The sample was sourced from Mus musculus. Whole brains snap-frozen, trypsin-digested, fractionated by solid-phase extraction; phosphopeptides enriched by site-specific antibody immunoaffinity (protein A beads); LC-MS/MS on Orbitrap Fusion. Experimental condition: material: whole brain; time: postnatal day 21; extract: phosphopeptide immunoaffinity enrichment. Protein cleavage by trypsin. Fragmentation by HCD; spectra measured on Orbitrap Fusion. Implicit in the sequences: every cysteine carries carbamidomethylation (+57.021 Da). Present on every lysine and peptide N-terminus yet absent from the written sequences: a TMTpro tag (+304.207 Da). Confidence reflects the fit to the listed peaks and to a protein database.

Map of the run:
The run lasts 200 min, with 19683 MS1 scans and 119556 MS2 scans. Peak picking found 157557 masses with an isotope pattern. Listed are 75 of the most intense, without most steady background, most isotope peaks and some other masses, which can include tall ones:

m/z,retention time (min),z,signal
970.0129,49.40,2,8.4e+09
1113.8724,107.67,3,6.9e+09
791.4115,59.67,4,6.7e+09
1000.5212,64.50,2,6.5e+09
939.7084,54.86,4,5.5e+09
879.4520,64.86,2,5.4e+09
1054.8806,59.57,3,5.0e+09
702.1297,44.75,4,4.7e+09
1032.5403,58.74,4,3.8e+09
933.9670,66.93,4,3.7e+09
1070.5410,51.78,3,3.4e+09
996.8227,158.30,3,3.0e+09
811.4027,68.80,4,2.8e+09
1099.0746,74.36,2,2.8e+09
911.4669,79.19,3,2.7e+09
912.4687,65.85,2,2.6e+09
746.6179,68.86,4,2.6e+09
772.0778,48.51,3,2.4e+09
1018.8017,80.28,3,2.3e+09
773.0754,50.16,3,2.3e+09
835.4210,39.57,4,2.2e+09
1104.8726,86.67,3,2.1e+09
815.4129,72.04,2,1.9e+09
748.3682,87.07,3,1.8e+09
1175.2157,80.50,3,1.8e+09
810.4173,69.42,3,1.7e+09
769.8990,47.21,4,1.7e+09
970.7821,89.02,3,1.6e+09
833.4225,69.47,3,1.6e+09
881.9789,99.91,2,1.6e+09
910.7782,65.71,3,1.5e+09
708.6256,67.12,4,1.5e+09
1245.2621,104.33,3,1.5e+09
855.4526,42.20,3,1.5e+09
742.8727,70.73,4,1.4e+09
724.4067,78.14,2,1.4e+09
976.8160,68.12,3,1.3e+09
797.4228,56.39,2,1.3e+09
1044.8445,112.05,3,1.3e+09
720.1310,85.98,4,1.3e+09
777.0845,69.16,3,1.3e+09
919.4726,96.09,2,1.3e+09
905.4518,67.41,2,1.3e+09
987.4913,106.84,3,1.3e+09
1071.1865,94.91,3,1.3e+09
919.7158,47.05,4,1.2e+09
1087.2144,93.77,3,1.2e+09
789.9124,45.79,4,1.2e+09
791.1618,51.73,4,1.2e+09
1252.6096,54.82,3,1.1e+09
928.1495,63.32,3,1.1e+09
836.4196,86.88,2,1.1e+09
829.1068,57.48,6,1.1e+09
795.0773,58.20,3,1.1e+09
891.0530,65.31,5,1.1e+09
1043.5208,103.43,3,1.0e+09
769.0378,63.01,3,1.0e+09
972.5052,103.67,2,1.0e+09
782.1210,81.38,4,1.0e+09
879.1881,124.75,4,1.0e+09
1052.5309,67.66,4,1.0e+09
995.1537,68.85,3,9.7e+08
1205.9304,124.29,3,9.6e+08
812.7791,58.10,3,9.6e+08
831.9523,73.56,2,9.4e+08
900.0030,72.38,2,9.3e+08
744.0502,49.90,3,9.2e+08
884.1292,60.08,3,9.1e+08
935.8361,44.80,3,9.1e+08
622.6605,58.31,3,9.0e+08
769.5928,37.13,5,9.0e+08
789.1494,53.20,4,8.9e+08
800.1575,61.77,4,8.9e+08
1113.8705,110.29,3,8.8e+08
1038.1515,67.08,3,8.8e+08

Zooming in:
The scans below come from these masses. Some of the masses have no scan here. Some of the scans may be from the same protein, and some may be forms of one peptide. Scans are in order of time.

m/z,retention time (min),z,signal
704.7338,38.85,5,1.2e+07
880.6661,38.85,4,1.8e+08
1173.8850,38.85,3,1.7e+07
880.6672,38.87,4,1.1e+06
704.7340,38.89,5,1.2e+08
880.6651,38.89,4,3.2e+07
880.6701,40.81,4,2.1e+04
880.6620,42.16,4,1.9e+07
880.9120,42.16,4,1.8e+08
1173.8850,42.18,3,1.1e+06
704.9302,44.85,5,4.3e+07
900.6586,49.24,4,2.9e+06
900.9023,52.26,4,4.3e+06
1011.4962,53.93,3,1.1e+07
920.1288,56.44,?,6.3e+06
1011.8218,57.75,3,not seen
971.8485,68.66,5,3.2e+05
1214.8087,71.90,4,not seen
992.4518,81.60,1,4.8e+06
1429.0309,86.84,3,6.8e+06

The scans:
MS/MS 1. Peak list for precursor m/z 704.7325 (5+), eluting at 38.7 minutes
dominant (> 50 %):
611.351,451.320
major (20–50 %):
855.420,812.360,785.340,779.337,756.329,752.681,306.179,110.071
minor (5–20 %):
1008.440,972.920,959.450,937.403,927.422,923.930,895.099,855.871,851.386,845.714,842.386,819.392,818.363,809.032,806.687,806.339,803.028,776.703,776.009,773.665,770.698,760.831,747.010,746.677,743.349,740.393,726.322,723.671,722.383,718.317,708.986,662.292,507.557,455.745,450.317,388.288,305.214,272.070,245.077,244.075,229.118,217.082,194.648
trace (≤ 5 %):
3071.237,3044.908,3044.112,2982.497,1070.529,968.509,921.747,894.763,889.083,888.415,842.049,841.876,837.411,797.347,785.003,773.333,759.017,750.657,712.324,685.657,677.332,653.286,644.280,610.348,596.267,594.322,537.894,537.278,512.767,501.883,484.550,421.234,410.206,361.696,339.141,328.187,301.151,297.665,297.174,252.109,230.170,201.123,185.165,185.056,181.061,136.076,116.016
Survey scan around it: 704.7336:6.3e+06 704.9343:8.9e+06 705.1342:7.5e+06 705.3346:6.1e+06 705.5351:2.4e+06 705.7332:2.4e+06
Match: NHRES[+79.9663]NSNQCVYAAHNSVVIDECK (high)
Labelled peaks: 110.071 imm(H); 136.076 imm(Y); 201.123 internal-ID-CO; 217.082 internal-DE-CO; 229.118 internal-ID; 245.077 internal-DE; 252.109 internal-HN; 297.665 y2-NH3++; 301.151 internal-NSV; 305.214 cleaved tag; 306.179 y2++; 328.187 internal-VID; 339.141 internal-HNS; 361.696 y3-H2O++; 421.234 b4++; 451.320 y1; 455.745 b5-H3PO4++; 484.550 b9+++; 512.767 b6-H3PO4++; 537.894 b10+++; 594.322 y2-NH3; 596.267 b7-H2O++; 611.351 y2; 653.286 b8-H2O++; 662.292 b8++; 677.332 b9-H3PO4++; 718.317 b15+++; 722.383 y3-H2O; 726.322 b9++; 740.393 y3; 756.329 b16+++; 785.340 b17+++; 806.339 b10++; 818.363 b18+++; 837.411 y4-H2O; 851.386 b19+++; 855.420 y4; 855.871 b11++; 888.415 b12-H3PO4++; 889.083 b20+++; 923.930 b13-H3PO4++; 927.422 b21+++; 937.403 b12++; 959.450 b14-H3PO4++; 968.509 y5; 972.920 b13++

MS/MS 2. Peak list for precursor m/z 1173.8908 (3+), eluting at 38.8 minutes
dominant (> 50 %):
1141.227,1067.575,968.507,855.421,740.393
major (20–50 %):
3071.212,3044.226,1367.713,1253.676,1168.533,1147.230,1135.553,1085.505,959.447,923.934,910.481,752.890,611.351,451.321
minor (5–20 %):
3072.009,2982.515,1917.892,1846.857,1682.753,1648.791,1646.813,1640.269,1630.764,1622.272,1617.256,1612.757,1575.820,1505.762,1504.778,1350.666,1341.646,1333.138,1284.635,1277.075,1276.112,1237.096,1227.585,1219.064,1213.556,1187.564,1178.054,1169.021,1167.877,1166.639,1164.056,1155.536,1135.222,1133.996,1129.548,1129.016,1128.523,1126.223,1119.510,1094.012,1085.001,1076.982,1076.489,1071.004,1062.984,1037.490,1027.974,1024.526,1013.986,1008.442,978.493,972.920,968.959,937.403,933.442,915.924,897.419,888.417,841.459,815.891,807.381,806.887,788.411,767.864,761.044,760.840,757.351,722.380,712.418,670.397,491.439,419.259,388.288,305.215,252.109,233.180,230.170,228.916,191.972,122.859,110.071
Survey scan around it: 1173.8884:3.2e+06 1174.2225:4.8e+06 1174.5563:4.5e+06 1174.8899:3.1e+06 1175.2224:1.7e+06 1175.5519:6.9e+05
Same neutral mass as scan 1, at another charge and at about the same time. Shared peaks include that scan's b12++, b13++, y1, y2, y3, y4 and y5.
Match: NHRES[+79.9663]NSNQCVYAAHNSVVIDECK (medium); else NHRESNS[+79.9663]NQCVYAAHNSVVIDECK (very low)
Positional isomers that this scan does not fully resolve.
Labelled peaks for the first candidate: 110.071 imm(H); 252.109 internal-HN; 305.215 cleaved tag; 419.259 b1; 451.321 y1; 611.351 y2; 712.418 b3; 722.380 y3-H2O; 740.393 y3; 752.890 y10++; 757.351 b10-H3PO4++; 788.411 y11++; 806.887 b11-H3PO4++; 807.381 b11-H3PO4++ M+1; 841.459 b4; 855.421 y4; 888.417 b12-H3PO4++; 910.481 b5-H3PO4; 923.934 b13-H3PO4++; 937.403 b12++; 959.447 b14-H3PO4++; 968.507 y5; 972.920 b13++; 1024.526 b6-H3PO4; 1027.974 b15-H3PO4++; 1067.575 y6; 1076.982 b15++; 1085.001 b16-H3PO4++; 1085.505 b16-H3PO4++ M+1; 1128.523 b17-H3PO4++; 1129.016 b17-H3PO4++ M+1; 1133.996 b16++; 1141.227 prec-H3PO4+++; 1166.639 y7; 1167.877 prec-H2O+++; 1178.054 b18-H3PO4++; 1227.585 b19-H3PO4++; 1253.676 y8; 1341.646 b21-H3PO4++; 1367.713 y9; 1504.778 y10; 1575.820 y11; 1612.757 b11-H3PO4; 1846.857 b13-H3PO4; 1917.892 b14-H3PO4

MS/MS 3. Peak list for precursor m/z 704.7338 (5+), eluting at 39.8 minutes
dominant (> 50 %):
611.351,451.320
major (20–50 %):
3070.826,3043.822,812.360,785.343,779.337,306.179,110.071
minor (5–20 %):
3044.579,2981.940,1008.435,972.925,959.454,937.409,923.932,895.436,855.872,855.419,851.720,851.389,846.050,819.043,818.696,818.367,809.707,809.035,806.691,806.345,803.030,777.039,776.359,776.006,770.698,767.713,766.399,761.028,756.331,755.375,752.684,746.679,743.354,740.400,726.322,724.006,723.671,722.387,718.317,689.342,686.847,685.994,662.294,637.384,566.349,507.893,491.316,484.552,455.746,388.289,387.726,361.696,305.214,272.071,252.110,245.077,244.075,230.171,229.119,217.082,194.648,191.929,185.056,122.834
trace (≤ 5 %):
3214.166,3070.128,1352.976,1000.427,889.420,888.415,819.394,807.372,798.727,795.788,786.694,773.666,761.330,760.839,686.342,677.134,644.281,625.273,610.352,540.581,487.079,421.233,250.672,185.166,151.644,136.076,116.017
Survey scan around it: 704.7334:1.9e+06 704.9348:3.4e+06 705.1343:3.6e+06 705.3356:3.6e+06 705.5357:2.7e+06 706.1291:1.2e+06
The same precursor as scan 1. The peaks in common include that scan's b17+++, b18+++, b19+++, y1, y2, y2++, y3 and y4.
Match: NHRES[+79.9663]NSNQCVYAAHNSVVIDECK (fairly high); else NHRESNS[+79.9663]NQCVYAAHNSVVIDECK (very low)
Positional isomers that this scan does not fully resolve.
Labelled peaks for the first candidate: 110.071 imm(H); 136.076 imm(Y); 217.082 internal-DE-CO; 229.119 internal-ID; 245.077 internal-DE; 252.110 internal-HN; 305.214 cleaved tag; 306.179 y2++; 361.696 y3-H2O++; 421.233 b4++; 451.320 y1; 455.746 b5-H3PO4++; 484.552 b9+++; 611.351 y2; 625.273 b12+++; 662.294 b8++; 718.317 b15+++; 722.387 y3-H2O; 726.322 b9++; 740.400 y3; 756.331 b16+++; 785.343 b17+++; 806.345 b10++; 818.367 b18+++; 818.696 b18+++ M+1; 851.389 b19+++; 851.720 b19+++ M+1; 855.419 y4; 855.872 b11++; 888.415 b12-H3PO4++; 923.932 b13-H3PO4++; 937.409 b12++; 959.454 b14-H3PO4++; 972.925 b13++; 1008.435 b14++

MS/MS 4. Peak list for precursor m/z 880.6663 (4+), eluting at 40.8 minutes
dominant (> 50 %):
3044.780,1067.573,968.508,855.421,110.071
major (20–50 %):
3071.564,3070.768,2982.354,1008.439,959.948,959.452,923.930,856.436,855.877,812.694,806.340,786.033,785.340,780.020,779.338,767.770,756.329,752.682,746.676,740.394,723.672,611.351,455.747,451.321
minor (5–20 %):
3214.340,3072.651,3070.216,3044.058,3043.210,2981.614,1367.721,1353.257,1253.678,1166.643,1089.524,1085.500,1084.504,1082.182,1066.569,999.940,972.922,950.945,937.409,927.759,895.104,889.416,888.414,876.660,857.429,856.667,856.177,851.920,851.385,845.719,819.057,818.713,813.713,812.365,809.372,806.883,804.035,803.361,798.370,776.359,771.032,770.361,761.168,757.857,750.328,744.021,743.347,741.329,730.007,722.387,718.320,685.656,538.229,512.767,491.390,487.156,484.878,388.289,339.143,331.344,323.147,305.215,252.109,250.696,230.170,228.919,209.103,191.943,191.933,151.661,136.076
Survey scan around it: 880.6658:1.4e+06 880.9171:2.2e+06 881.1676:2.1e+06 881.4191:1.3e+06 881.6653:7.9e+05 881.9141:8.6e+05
Same neutral mass as scan 3, at another charge. Shared peaks include scan 3's b15+++, b16+++, b17+++, b19+++, y1, y2, y3 and y4.
Match: NHRES[+79.9663]NSNQCVYAAHNSVVIDECK (high)
Labelled peaks: 110.071 imm(H); 136.076 imm(Y); 209.103 internal-AH; 252.109 internal-HN; 305.215 cleaved tag; 323.147 internal-AHN; 339.143 internal-HNS; 451.321 y1; 455.747 b5-H3PO4++; 512.767 b6-H3PO4++; 611.351 y2; 718.320 b15+++; 722.387 y3-H2O; 740.394 y3; 756.329 b16+++; 771.032 y17+++; 785.340 b17+++; 806.340 b10++; 806.883 b11-H3PO4++; 851.385 b19+++; 855.421 y4; 855.877 b11++; 856.177 prec-H3PO4++++; 888.414 b12-H3PO4++; 923.930 b13-H3PO4++; 937.409 b12++; 959.452 b14-H3PO4++; 959.948 b14-H3PO4++ M+1; 968.508 y5; 972.922 b13++; 999.940 b14-NH3++; 1067.573 y6; 1166.643 y7; 1253.678 y8; 1367.721 y9

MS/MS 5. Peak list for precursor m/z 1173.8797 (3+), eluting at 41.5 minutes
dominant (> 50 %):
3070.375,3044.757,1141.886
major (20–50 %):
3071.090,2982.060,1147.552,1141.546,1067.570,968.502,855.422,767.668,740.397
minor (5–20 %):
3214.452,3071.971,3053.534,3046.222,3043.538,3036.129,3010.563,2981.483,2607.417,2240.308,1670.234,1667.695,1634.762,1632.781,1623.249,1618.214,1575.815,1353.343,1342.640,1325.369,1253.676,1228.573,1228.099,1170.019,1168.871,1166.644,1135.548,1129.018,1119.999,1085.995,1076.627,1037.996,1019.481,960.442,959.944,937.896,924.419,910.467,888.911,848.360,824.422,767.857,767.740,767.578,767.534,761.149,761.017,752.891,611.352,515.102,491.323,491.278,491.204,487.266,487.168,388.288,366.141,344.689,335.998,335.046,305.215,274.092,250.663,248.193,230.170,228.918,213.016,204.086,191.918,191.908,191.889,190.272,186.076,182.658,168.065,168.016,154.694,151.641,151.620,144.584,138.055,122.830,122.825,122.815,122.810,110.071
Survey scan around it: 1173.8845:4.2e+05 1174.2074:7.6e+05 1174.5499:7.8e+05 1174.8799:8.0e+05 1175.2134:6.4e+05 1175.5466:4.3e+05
Match: NHRES[+79.9663]NSNQCVYAAHNSVVIDECK (low); else NHRESNS[+79.9663]NQCVYAAHNSVVIDECK (very low); else NHRESNSNQCVY[+79.9663]AAHNSVVIDECK (very low)
Positional isomers that this scan does not fully resolve.
Labelled peaks for the first candidate: 110.071 imm(H); 305.215 cleaved tag; 611.352 y2; 740.397 y3; 752.891 y10++; 855.422 y4; 968.502 y5; 1067.570 y6; 1147.552 y17-NH3++; 1166.644 y7; 1253.676 y8; 1575.815 y11

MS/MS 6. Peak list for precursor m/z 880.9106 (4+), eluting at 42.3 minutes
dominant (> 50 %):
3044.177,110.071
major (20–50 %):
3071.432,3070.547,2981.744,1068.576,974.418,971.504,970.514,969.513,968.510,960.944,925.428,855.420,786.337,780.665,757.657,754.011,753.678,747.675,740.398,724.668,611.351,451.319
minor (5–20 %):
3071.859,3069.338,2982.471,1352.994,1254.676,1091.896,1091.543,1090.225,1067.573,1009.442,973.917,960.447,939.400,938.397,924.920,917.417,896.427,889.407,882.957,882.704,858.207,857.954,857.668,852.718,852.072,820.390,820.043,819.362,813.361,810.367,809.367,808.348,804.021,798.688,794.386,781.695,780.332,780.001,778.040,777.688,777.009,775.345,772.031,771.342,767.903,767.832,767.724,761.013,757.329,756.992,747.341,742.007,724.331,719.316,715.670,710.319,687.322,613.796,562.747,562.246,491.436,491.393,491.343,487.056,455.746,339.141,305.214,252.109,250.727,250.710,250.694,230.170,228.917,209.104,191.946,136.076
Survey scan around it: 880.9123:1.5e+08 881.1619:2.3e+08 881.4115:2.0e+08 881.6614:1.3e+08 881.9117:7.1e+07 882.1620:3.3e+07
Match: NHRES[+79.9663]NSNQCVYAAHNSVVIDECK via the M+1 peak (medium)
Labelled peaks: 110.071 imm(H); 136.076 imm(Y); 305.214 cleaved tag; 451.319 y1; 455.746 b5-H3PO4++; 611.351 y2; 740.398 y3; 855.420 y4; 968.510 y5; 969.513 y5 M+1; 970.514 y5 M+2; 1067.573 y6; 1068.576 y6 M+1; 3069.338 b23

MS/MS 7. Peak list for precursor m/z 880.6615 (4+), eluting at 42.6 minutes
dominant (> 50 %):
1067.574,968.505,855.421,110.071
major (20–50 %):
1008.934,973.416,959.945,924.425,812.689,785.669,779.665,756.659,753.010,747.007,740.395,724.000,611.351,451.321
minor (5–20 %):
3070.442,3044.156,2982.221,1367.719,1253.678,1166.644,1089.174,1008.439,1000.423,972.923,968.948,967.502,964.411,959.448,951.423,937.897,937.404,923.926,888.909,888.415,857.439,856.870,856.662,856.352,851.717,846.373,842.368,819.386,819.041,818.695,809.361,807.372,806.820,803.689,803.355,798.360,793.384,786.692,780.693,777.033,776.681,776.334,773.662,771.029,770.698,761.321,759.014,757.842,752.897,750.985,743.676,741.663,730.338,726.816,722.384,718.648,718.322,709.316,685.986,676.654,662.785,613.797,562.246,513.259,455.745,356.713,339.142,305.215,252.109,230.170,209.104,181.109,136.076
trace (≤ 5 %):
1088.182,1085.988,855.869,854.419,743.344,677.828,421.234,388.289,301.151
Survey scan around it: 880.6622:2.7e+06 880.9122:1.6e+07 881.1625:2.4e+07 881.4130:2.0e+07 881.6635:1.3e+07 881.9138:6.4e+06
Same neutral mass as scan 1, at another charge, but 4 min later. Recurring here: that scan's b12++, b13++, b15+++, y1, y2, y3, y4 and y5.
Match: NHRES[+79.9663]NSNQCVYAAHNSVVIDECK (fairly high)
Labelled peaks: 110.071 imm(H); 136.076 imm(Y); 181.109 internal-AH-CO; 209.104 internal-AH; 252.109 internal-HN; 301.151 internal-NSV; 305.215 cleaved tag; 339.142 internal-HNS; 356.713 b3++; 421.234 b4++; 451.321 y1; 455.745 b5-H3PO4++; 611.351 y2; 718.322 b15+++; 722.384 y3-H2O; 740.395 y3; 752.897 y10++; 855.421 y4; 855.869 b11++; 888.415 b12-H3PO4++; 923.926 b13-H3PO4++; 937.404 b12++; 959.448 b14-H3PO4++; 964.411 b13-NH3++; 968.505 y5; 972.923 b13++; 1067.574 y6; 1166.644 y7; 1253.678 y8; 1367.719 y9

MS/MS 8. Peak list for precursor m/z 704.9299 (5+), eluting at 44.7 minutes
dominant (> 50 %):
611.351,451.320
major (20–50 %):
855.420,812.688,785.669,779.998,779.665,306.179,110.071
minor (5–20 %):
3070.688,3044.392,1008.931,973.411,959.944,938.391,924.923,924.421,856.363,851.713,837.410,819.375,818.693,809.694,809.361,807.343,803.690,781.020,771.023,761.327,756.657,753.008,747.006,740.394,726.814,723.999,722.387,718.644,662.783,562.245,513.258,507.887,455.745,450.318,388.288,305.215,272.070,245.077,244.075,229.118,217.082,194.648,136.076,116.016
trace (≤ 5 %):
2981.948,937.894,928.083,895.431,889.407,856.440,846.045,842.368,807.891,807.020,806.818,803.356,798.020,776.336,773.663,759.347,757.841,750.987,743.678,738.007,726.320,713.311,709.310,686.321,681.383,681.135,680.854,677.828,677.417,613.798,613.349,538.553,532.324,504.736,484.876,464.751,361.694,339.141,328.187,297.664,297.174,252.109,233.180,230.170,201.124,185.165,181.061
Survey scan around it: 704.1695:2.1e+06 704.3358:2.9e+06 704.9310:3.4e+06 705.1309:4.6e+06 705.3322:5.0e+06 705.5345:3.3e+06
Compared with scan 4, this peptide measures about 0.98 Da heavier. Shared peaks include that scan's y1, y2, y3 and y4. Shifted by that mass, divided by the ion's charge: scan 4's b11++ to 856.363, b12++ to 937.894, b13++ to 973.411, b15+++ to 718.644, b16+++ to 756.657.
Match: NHRESNS[+79.9663]N[+0.9840]QCVYAAHNSVVIDECK (low); else NHRESN[+0.9840]S[+79.9663]NQCVYAAHNSVVIDECK (very low)
Labelled peaks for the first candidate: 110.071 imm(H); 136.076 imm(Y); 201.124 internal-ID-CO; 217.082 internal-ES; 229.118 internal-ID; 245.077 internal-DE; 252.109 internal-HN; 297.664 y2-NH3++; 305.215 cleaved tag; 306.179 y2++; 328.187 internal-VID; 339.141 internal-HNS; 361.694 y3-H2O++; 451.320 y1; 455.745 b5-H2O++; 464.751 b5++; 484.876 b9+++; 513.258 b6-NH3++; 611.351 y2; 613.798 b8-H3PO4++; 662.783 b8++; 677.828 b9-H3PO4++; 718.644 b15+++; 722.387 y3-H2O; 726.814 b9++; 740.394 y3; 756.657 b16+++; 757.841 b10-H3PO4++; 785.669 b17+++; 818.693 b18+++; 837.410 y4-H2O; 851.713 b19+++; 855.420 y4; 856.363 b11++; 889.407 b20+++; 924.421 b13-H3PO4++; 924.923 b13-H3PO4++ M+1; 937.894 b12++; 938.391 b12++ M+1; 959.944 b14-H3PO4++; 973.411 b13++; 1008.931 b14++

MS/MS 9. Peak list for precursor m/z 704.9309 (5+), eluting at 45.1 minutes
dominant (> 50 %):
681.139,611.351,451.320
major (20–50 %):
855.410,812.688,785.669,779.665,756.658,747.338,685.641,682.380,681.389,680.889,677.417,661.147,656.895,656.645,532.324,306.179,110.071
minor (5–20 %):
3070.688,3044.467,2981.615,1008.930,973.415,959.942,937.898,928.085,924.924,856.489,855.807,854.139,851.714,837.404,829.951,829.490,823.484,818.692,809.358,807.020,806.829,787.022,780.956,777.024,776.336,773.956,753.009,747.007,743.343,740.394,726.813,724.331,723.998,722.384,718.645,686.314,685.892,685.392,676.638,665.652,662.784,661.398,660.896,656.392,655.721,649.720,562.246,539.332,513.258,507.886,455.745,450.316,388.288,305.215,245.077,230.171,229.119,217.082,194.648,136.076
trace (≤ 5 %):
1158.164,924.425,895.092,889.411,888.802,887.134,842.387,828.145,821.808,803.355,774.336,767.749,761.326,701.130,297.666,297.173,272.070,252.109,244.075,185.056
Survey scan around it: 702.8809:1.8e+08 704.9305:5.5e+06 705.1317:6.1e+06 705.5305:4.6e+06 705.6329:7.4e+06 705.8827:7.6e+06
Match: NHRES[+79.9663]NSNQCVYAAHNSVVIDECK via the M+1 peak (low)
Labelled peaks: 110.071 imm(H); 136.076 imm(Y); 297.666 y2-NH3++; 305.215 cleaved tag; 306.179 y2++; 451.320 y1; 455.745 b5-H3PO4++; 611.351 y2; 701.130 prec-H2O^5; 722.384 y3-H2O; 740.394 y3; 837.404 y4-H2O

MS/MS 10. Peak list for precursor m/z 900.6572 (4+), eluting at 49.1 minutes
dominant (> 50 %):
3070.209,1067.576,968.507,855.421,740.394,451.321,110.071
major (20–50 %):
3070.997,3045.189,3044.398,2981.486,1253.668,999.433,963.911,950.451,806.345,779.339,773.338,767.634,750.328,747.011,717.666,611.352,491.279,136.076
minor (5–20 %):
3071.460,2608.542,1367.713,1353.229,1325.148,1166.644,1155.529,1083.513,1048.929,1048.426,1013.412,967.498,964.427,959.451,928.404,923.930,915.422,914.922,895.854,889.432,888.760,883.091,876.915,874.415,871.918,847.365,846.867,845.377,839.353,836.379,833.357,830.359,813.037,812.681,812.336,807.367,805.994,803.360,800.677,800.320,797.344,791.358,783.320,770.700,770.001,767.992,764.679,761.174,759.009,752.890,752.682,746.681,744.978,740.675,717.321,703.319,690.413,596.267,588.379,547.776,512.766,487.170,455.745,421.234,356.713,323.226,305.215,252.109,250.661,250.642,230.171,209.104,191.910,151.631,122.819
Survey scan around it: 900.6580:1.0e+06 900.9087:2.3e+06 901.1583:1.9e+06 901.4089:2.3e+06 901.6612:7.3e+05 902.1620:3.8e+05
Relative to scan 4, this peptide measures about 79.96 Da heavier. The peaks in common include that scan's y2, y3, y4, y5, y6, y7, y8 and y9. Shifted by that mass, divided by the ion's charge: scan 4's b11++ to 895.854, b15+++ to 744.978.
Match: NHRES[+79.9663]NS[+79.9663]NQCVYAAHNSVVIDECK (high)
Labelled peaks: 110.071 imm(H); 136.076 imm(Y); 209.104 internal-AH; 252.109 internal-HN; 305.215 cleaved tag; 356.713 b3++; 421.234 b4++; 451.321 y1; 455.745 b5-H3PO4++; 512.766 b6-H3PO4++; 596.267 b7-H3PO4++; 611.352 y2; 717.321 b9-H3PO4++; 740.394 y3; 744.978 b15+++; 752.890 y10++; 846.867 b11-H3PO4++; 847.365 b11-H3PO4++ M+1; 855.421 y4; 895.854 b11++; 928.404 b12-H3PO4++; 963.911 b13-H3PO4++; 968.507 y5; 999.433 b14-H3PO4++; 1048.426 b14++; 1048.929 b14++ M+1; 1067.576 y6; 1166.644 y7; 1253.668 y8; 1367.713 y9

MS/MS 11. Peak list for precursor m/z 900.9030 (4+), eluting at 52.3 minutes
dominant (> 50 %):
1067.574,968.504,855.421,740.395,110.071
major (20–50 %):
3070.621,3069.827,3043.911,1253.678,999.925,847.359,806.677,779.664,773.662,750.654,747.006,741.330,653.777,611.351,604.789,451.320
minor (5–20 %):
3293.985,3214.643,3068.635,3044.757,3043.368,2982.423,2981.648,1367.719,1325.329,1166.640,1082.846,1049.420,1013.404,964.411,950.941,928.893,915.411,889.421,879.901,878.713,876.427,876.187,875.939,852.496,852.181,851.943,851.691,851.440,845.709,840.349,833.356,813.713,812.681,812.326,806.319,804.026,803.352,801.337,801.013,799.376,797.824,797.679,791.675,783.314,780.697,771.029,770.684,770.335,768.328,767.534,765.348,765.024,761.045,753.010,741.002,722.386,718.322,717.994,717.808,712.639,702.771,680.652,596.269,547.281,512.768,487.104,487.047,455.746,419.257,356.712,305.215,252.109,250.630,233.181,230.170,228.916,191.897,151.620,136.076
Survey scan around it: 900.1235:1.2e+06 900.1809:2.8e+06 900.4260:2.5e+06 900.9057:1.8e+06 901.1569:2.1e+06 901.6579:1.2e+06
Relative to scan 10, the neutral mass is about 0.98 Da heavier. Shared peaks include that scan's y2, y3, y4, y5, y6, y7, y8 and y9.
Match: NHRES[+79.9663]NS[+79.9663]N[+0.9840]QCVYAAHNSVVIDECK (fairly high)
Labelled peaks: 110.071 imm(H); 136.076 imm(Y); 252.109 internal-HN; 305.215 cleaved tag; 356.712 b3++; 419.257 b1; 451.320 y1; 455.746 b5-H3PO4++; 512.768 b6-H3PO4++; 596.269 b7-H3PO4++; 611.351 y2; 653.777 b8-H3PO4++; 702.771 b8++; 717.808 b9-H3PO4++; 722.386 y3-H2O; 740.395 y3; 783.314 b16+++; 797.824 b10-H3PO4++; 812.326 b17+++; 847.359 b11-H3PO4++; 855.421 y4; 928.893 b12-H3PO4++; 964.411 b13-H3PO4++; 968.504 y5; 999.925 b14-H3PO4++; 1013.404 b13++; 1067.574 y6; 1166.640 y7; 1253.678 y8; 1367.719 y9

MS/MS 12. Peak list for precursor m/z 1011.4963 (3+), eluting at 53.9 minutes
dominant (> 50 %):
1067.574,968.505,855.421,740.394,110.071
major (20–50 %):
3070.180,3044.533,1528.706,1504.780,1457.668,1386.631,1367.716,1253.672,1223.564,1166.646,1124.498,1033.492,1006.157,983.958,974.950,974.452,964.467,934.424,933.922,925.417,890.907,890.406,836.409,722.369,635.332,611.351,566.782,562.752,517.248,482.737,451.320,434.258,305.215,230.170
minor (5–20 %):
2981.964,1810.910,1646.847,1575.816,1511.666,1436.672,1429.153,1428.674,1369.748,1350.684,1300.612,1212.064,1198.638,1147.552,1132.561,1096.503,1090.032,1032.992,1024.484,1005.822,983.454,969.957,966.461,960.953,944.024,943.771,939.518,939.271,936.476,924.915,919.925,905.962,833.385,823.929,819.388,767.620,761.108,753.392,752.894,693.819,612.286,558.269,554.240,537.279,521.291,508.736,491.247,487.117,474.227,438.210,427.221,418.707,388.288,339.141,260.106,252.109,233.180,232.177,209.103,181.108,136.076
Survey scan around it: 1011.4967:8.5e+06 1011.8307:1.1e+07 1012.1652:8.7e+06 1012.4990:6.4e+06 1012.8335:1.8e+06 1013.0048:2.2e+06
Relative to scan 7, the neutral mass is about 487.15 Da lighter. Recurring here: that scan's y3, y4, y5, y6, y7, y8, y9 and y10++.
Match: ESNSNQCVYAAHNSVVIDECK (high)
Labelled peaks: 110.071 imm(H); 136.076 imm(Y); 181.108 internal-AH-CO; 209.103 internal-AH; 252.109 internal-HN; 260.106 internal-CV; 305.215 cleaved tag; 339.141 internal-HNS; 434.258 b1; 438.210 internal-HNSV; 451.320 y1; 521.291 b2; 611.351 y2; 635.332 b3; 722.369 b4; 740.394 y3; 752.894 y10++; 753.392 y10++ M+1; 819.388 b5-NH3; 823.929 y12++; 833.385 b12++; 836.409 b5; 855.421 y4; 890.406 b13++; 890.907 b13++ M+1; 924.915 b14-H2O++; 925.417 b14-NH3++; 933.922 b14++; 934.424 b14++ M+1; 936.476 a6; 964.467 b6; 968.505 y5; 974.452 b15-H2O++; 974.950 b15-NH3++; 983.454 b15++; 983.958 b15++ M+1; 1005.822 prec-NH3+++; 1006.157 prec-NH3+++ M+1; 1024.484 b16-NH3++; 1032.992 b16++; 1033.492 b16++ M+1; 1067.574 y6; 1090.032 y16-H2O++; 1096.503 a7; 1124.498 b7; 1147.552 y17-NH3++; 1166.646 y7; 1223.564 b8; 1253.672 y8; 1350.684 y9-NH3; 1367.716 y9; 1386.631 b9; 1457.668 b10; 1504.780 y10; 1511.666 b11-NH3; 1528.706 b11; 1575.816 y11; 1646.847 y12

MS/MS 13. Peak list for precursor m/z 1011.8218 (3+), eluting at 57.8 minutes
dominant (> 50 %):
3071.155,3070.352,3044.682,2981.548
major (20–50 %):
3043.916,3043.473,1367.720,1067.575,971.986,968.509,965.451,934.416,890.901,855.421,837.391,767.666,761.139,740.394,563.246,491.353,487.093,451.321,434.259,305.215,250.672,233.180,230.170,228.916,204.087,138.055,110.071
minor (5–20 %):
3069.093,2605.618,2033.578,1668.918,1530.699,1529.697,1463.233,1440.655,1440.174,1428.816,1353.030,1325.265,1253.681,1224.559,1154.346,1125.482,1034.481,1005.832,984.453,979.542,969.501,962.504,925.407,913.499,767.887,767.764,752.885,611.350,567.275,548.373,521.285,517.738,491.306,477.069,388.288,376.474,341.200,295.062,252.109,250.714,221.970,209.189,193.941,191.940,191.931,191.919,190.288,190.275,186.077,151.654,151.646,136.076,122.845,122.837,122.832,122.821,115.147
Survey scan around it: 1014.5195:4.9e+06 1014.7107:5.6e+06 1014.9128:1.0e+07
Against scan 12, the neutral mass is about 0.98 Da heavier. The peaks in common include scan 12's y2, y3, y4, y5, y6, y8, y9 and y10++. Shifted by that mass: that scan's b5 to 837.391, b6 to 965.451, b7 to 1125.482, b8 to 1224.559, b11 to 1529.697.
Match: ESNSN[+0.9840]QCVYAAHNSVVIDECK (medium); else ESN[+0.9840]SNQCVYAAHNSVVIDECK (very low)
Positional isomers that this scan does not fully resolve.
Labelled peaks for the first candidate: 110.071 imm(H); 136.076 imm(Y); 305.215 cleaved tag; 434.259 b1; 451.321 y1; 521.285 b2; 611.350 y2; 740.394 y3; 752.885 y10++; 837.391 b5; 855.421 y4; 890.901 b13++; 925.407 b14-H2O++; 934.416 b14++; 965.451 b6; 968.509 y5; 1005.832 prec-H2O+++; 1067.575 y6; 1125.482 b7; 1224.559 b8; 1253.681 y8; 1367.720 y9; 1440.655 b10-H2O; 1529.697 b11; 1530.699 b11 M+1

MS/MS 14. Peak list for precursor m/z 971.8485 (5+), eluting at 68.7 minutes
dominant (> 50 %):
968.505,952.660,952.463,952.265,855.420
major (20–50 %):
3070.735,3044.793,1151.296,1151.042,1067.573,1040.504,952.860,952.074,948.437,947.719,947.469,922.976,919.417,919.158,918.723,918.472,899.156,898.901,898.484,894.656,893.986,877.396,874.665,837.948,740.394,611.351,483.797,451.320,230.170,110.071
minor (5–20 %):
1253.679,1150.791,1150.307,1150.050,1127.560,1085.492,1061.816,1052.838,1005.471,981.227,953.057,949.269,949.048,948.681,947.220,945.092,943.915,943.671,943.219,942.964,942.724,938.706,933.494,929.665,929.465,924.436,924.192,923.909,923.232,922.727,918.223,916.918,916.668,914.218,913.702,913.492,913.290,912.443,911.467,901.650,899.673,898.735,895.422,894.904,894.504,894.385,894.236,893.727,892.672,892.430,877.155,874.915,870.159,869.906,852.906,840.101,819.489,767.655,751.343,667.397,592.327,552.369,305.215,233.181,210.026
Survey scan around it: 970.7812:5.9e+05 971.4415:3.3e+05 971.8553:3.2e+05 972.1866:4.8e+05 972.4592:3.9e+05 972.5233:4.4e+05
Match: T[+79.9663]QS[+79.9663]IYDDKNHRESNSNQCVYAAHNSVVIDECK via the M+1 peak (very low); else TQSIYDDKN[+0.9840]HRES[+79.9663]NS[+79.9663]NQCVYAAHNSVVIDECK (very low); else T[+79.9663]QSIY[+79.9663]DDKNHRESNSNQCVYAAHNSVVIDECK via the M+1 peak (very low); else TQ[+0.9840]SIYDDKNHRES[+79.9663]NS[+79.9663]NQCVYAAHNSVVIDECK (very low)
Labelled peaks for the first candidate: 110.071 imm(H); 305.215 cleaved tag; 451.320 y1; 611.351 y2; 740.394 y3; 855.420 y4; 968.505 y5; 1067.573 y6; 1253.679 y8

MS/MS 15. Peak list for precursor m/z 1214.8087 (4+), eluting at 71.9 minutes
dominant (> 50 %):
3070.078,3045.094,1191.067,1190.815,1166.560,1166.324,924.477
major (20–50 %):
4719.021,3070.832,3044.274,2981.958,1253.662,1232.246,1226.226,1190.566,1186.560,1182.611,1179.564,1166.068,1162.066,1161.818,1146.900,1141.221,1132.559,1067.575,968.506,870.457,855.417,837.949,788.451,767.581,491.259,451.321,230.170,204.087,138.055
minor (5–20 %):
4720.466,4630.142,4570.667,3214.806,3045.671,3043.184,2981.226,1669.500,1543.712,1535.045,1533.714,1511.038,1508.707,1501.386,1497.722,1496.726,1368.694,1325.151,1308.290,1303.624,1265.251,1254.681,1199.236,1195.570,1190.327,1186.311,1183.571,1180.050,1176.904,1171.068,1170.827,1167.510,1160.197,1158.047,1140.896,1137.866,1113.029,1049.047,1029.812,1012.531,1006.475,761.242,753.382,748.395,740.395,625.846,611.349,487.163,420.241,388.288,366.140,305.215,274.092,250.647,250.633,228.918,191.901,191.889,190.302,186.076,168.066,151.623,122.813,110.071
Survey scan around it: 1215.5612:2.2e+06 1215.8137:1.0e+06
Match: TQSIYDDKN[+0.9840]HRES[+79.9663]NSNQCVY[+79.9663]AAHNSVVIDECK via the M+1 peak (medium); else TQSIYDDKNHRES[+79.9663]NSNQCVY[+79.9663]AAHN[+0.9840]SVVIDECK via the M+1 peak (very low)
Labelled peaks for the first candidate: 110.071 imm(H); 305.215 cleaved tag; 451.321 y1; 611.349 y2; 740.395 y3; 837.949 b9++; 855.417 y4; 968.506 y5; 1012.531 b6; 1049.047 b12++; 1067.575 y6; 1132.559 b13++; 1253.662 y8; 3044.274 y22

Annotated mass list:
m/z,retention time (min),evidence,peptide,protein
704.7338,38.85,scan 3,NHRES[+79.9663]NSNQCVYAAHNSVVIDECK (site uncertain),Slc1a2
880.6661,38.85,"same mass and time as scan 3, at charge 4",NHRES[+79.9663]NSNQCVYAAHNSVVIDECK (site uncertain),Slc1a2
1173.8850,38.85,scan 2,NHRES[+79.9663]NSNQCVYAAHNSVVIDECK (site uncertain),Slc1a2
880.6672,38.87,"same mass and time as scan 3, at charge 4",NHRES[+79.9663]NSNQCVYAAHNSVVIDECK (site uncertain),Slc1a2
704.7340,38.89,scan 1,NHRES[+79.9663]NSNQCVYAAHNSVVIDECK,Slc1a2
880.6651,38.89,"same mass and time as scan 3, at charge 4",NHRES[+79.9663]NSNQCVYAAHNSVVIDECK (site uncertain),Slc1a2
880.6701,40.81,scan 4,NHRES[+79.9663]NSNQCVYAAHNSVVIDECK,Slc1a2
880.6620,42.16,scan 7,NHRES[+79.9663]NSNQCVYAAHNSVVIDECK,Slc1a2
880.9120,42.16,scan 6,NHRES[+79.9663]NSNQCVYAAHNSVVIDECK via the M+1 peak (uncertain),"Slc1a2, if the peptide is right"
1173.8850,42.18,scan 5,NHRES[+79.9663]NSNQCVYAAHNSVVIDECK (site uncertain),Slc1a2
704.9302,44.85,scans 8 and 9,NHRESNS[+79.9663]N[+0.9840]QCVYAAHNSVVIDECK (uncertain),Slc1a2
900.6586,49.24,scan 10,NHRES[+79.9663]NS[+79.9663]NQCVYAAHNSVVIDECK,Slc1a2
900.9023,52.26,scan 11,NHRES[+79.9663]NS[+79.9663]N[+0.9840]QCVYAAHNSVVIDECK,Slc1a2
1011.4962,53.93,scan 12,ESNSNQCVYAAHNSVVIDECK,Slc1a2
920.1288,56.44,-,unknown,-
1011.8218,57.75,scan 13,ESNSN[+0.9840]QCVYAAHNSVVIDECK (site uncertain),Slc1a2
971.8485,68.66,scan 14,T[+79.9663]QS[+79.9663]IYDDKNHRESNSNQCVYAAHNSVVIDECK via the M+1 peak (only a guess),"Slc1a2, if the peptide is right"
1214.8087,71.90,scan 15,TQSIYDDKN[+0.9840]HRES[+79.9663]NSNQCVY[+79.9663]AAHNSVVIDECK via the M+1 peak (uncertain),"Slc1a2, if the peptide is right"
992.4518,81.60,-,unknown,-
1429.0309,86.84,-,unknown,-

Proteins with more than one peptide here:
- Scans 1, 2, 3, 4, 5, 7, 8, 10, 11, 12 and 13: 2 peptides of Excitatory amino acid transporter 2 (Slc1a2, P43006). These scans cover residues 526-549 of its 572 residues. Scans 6, 9, 14 and 15 may belong here too.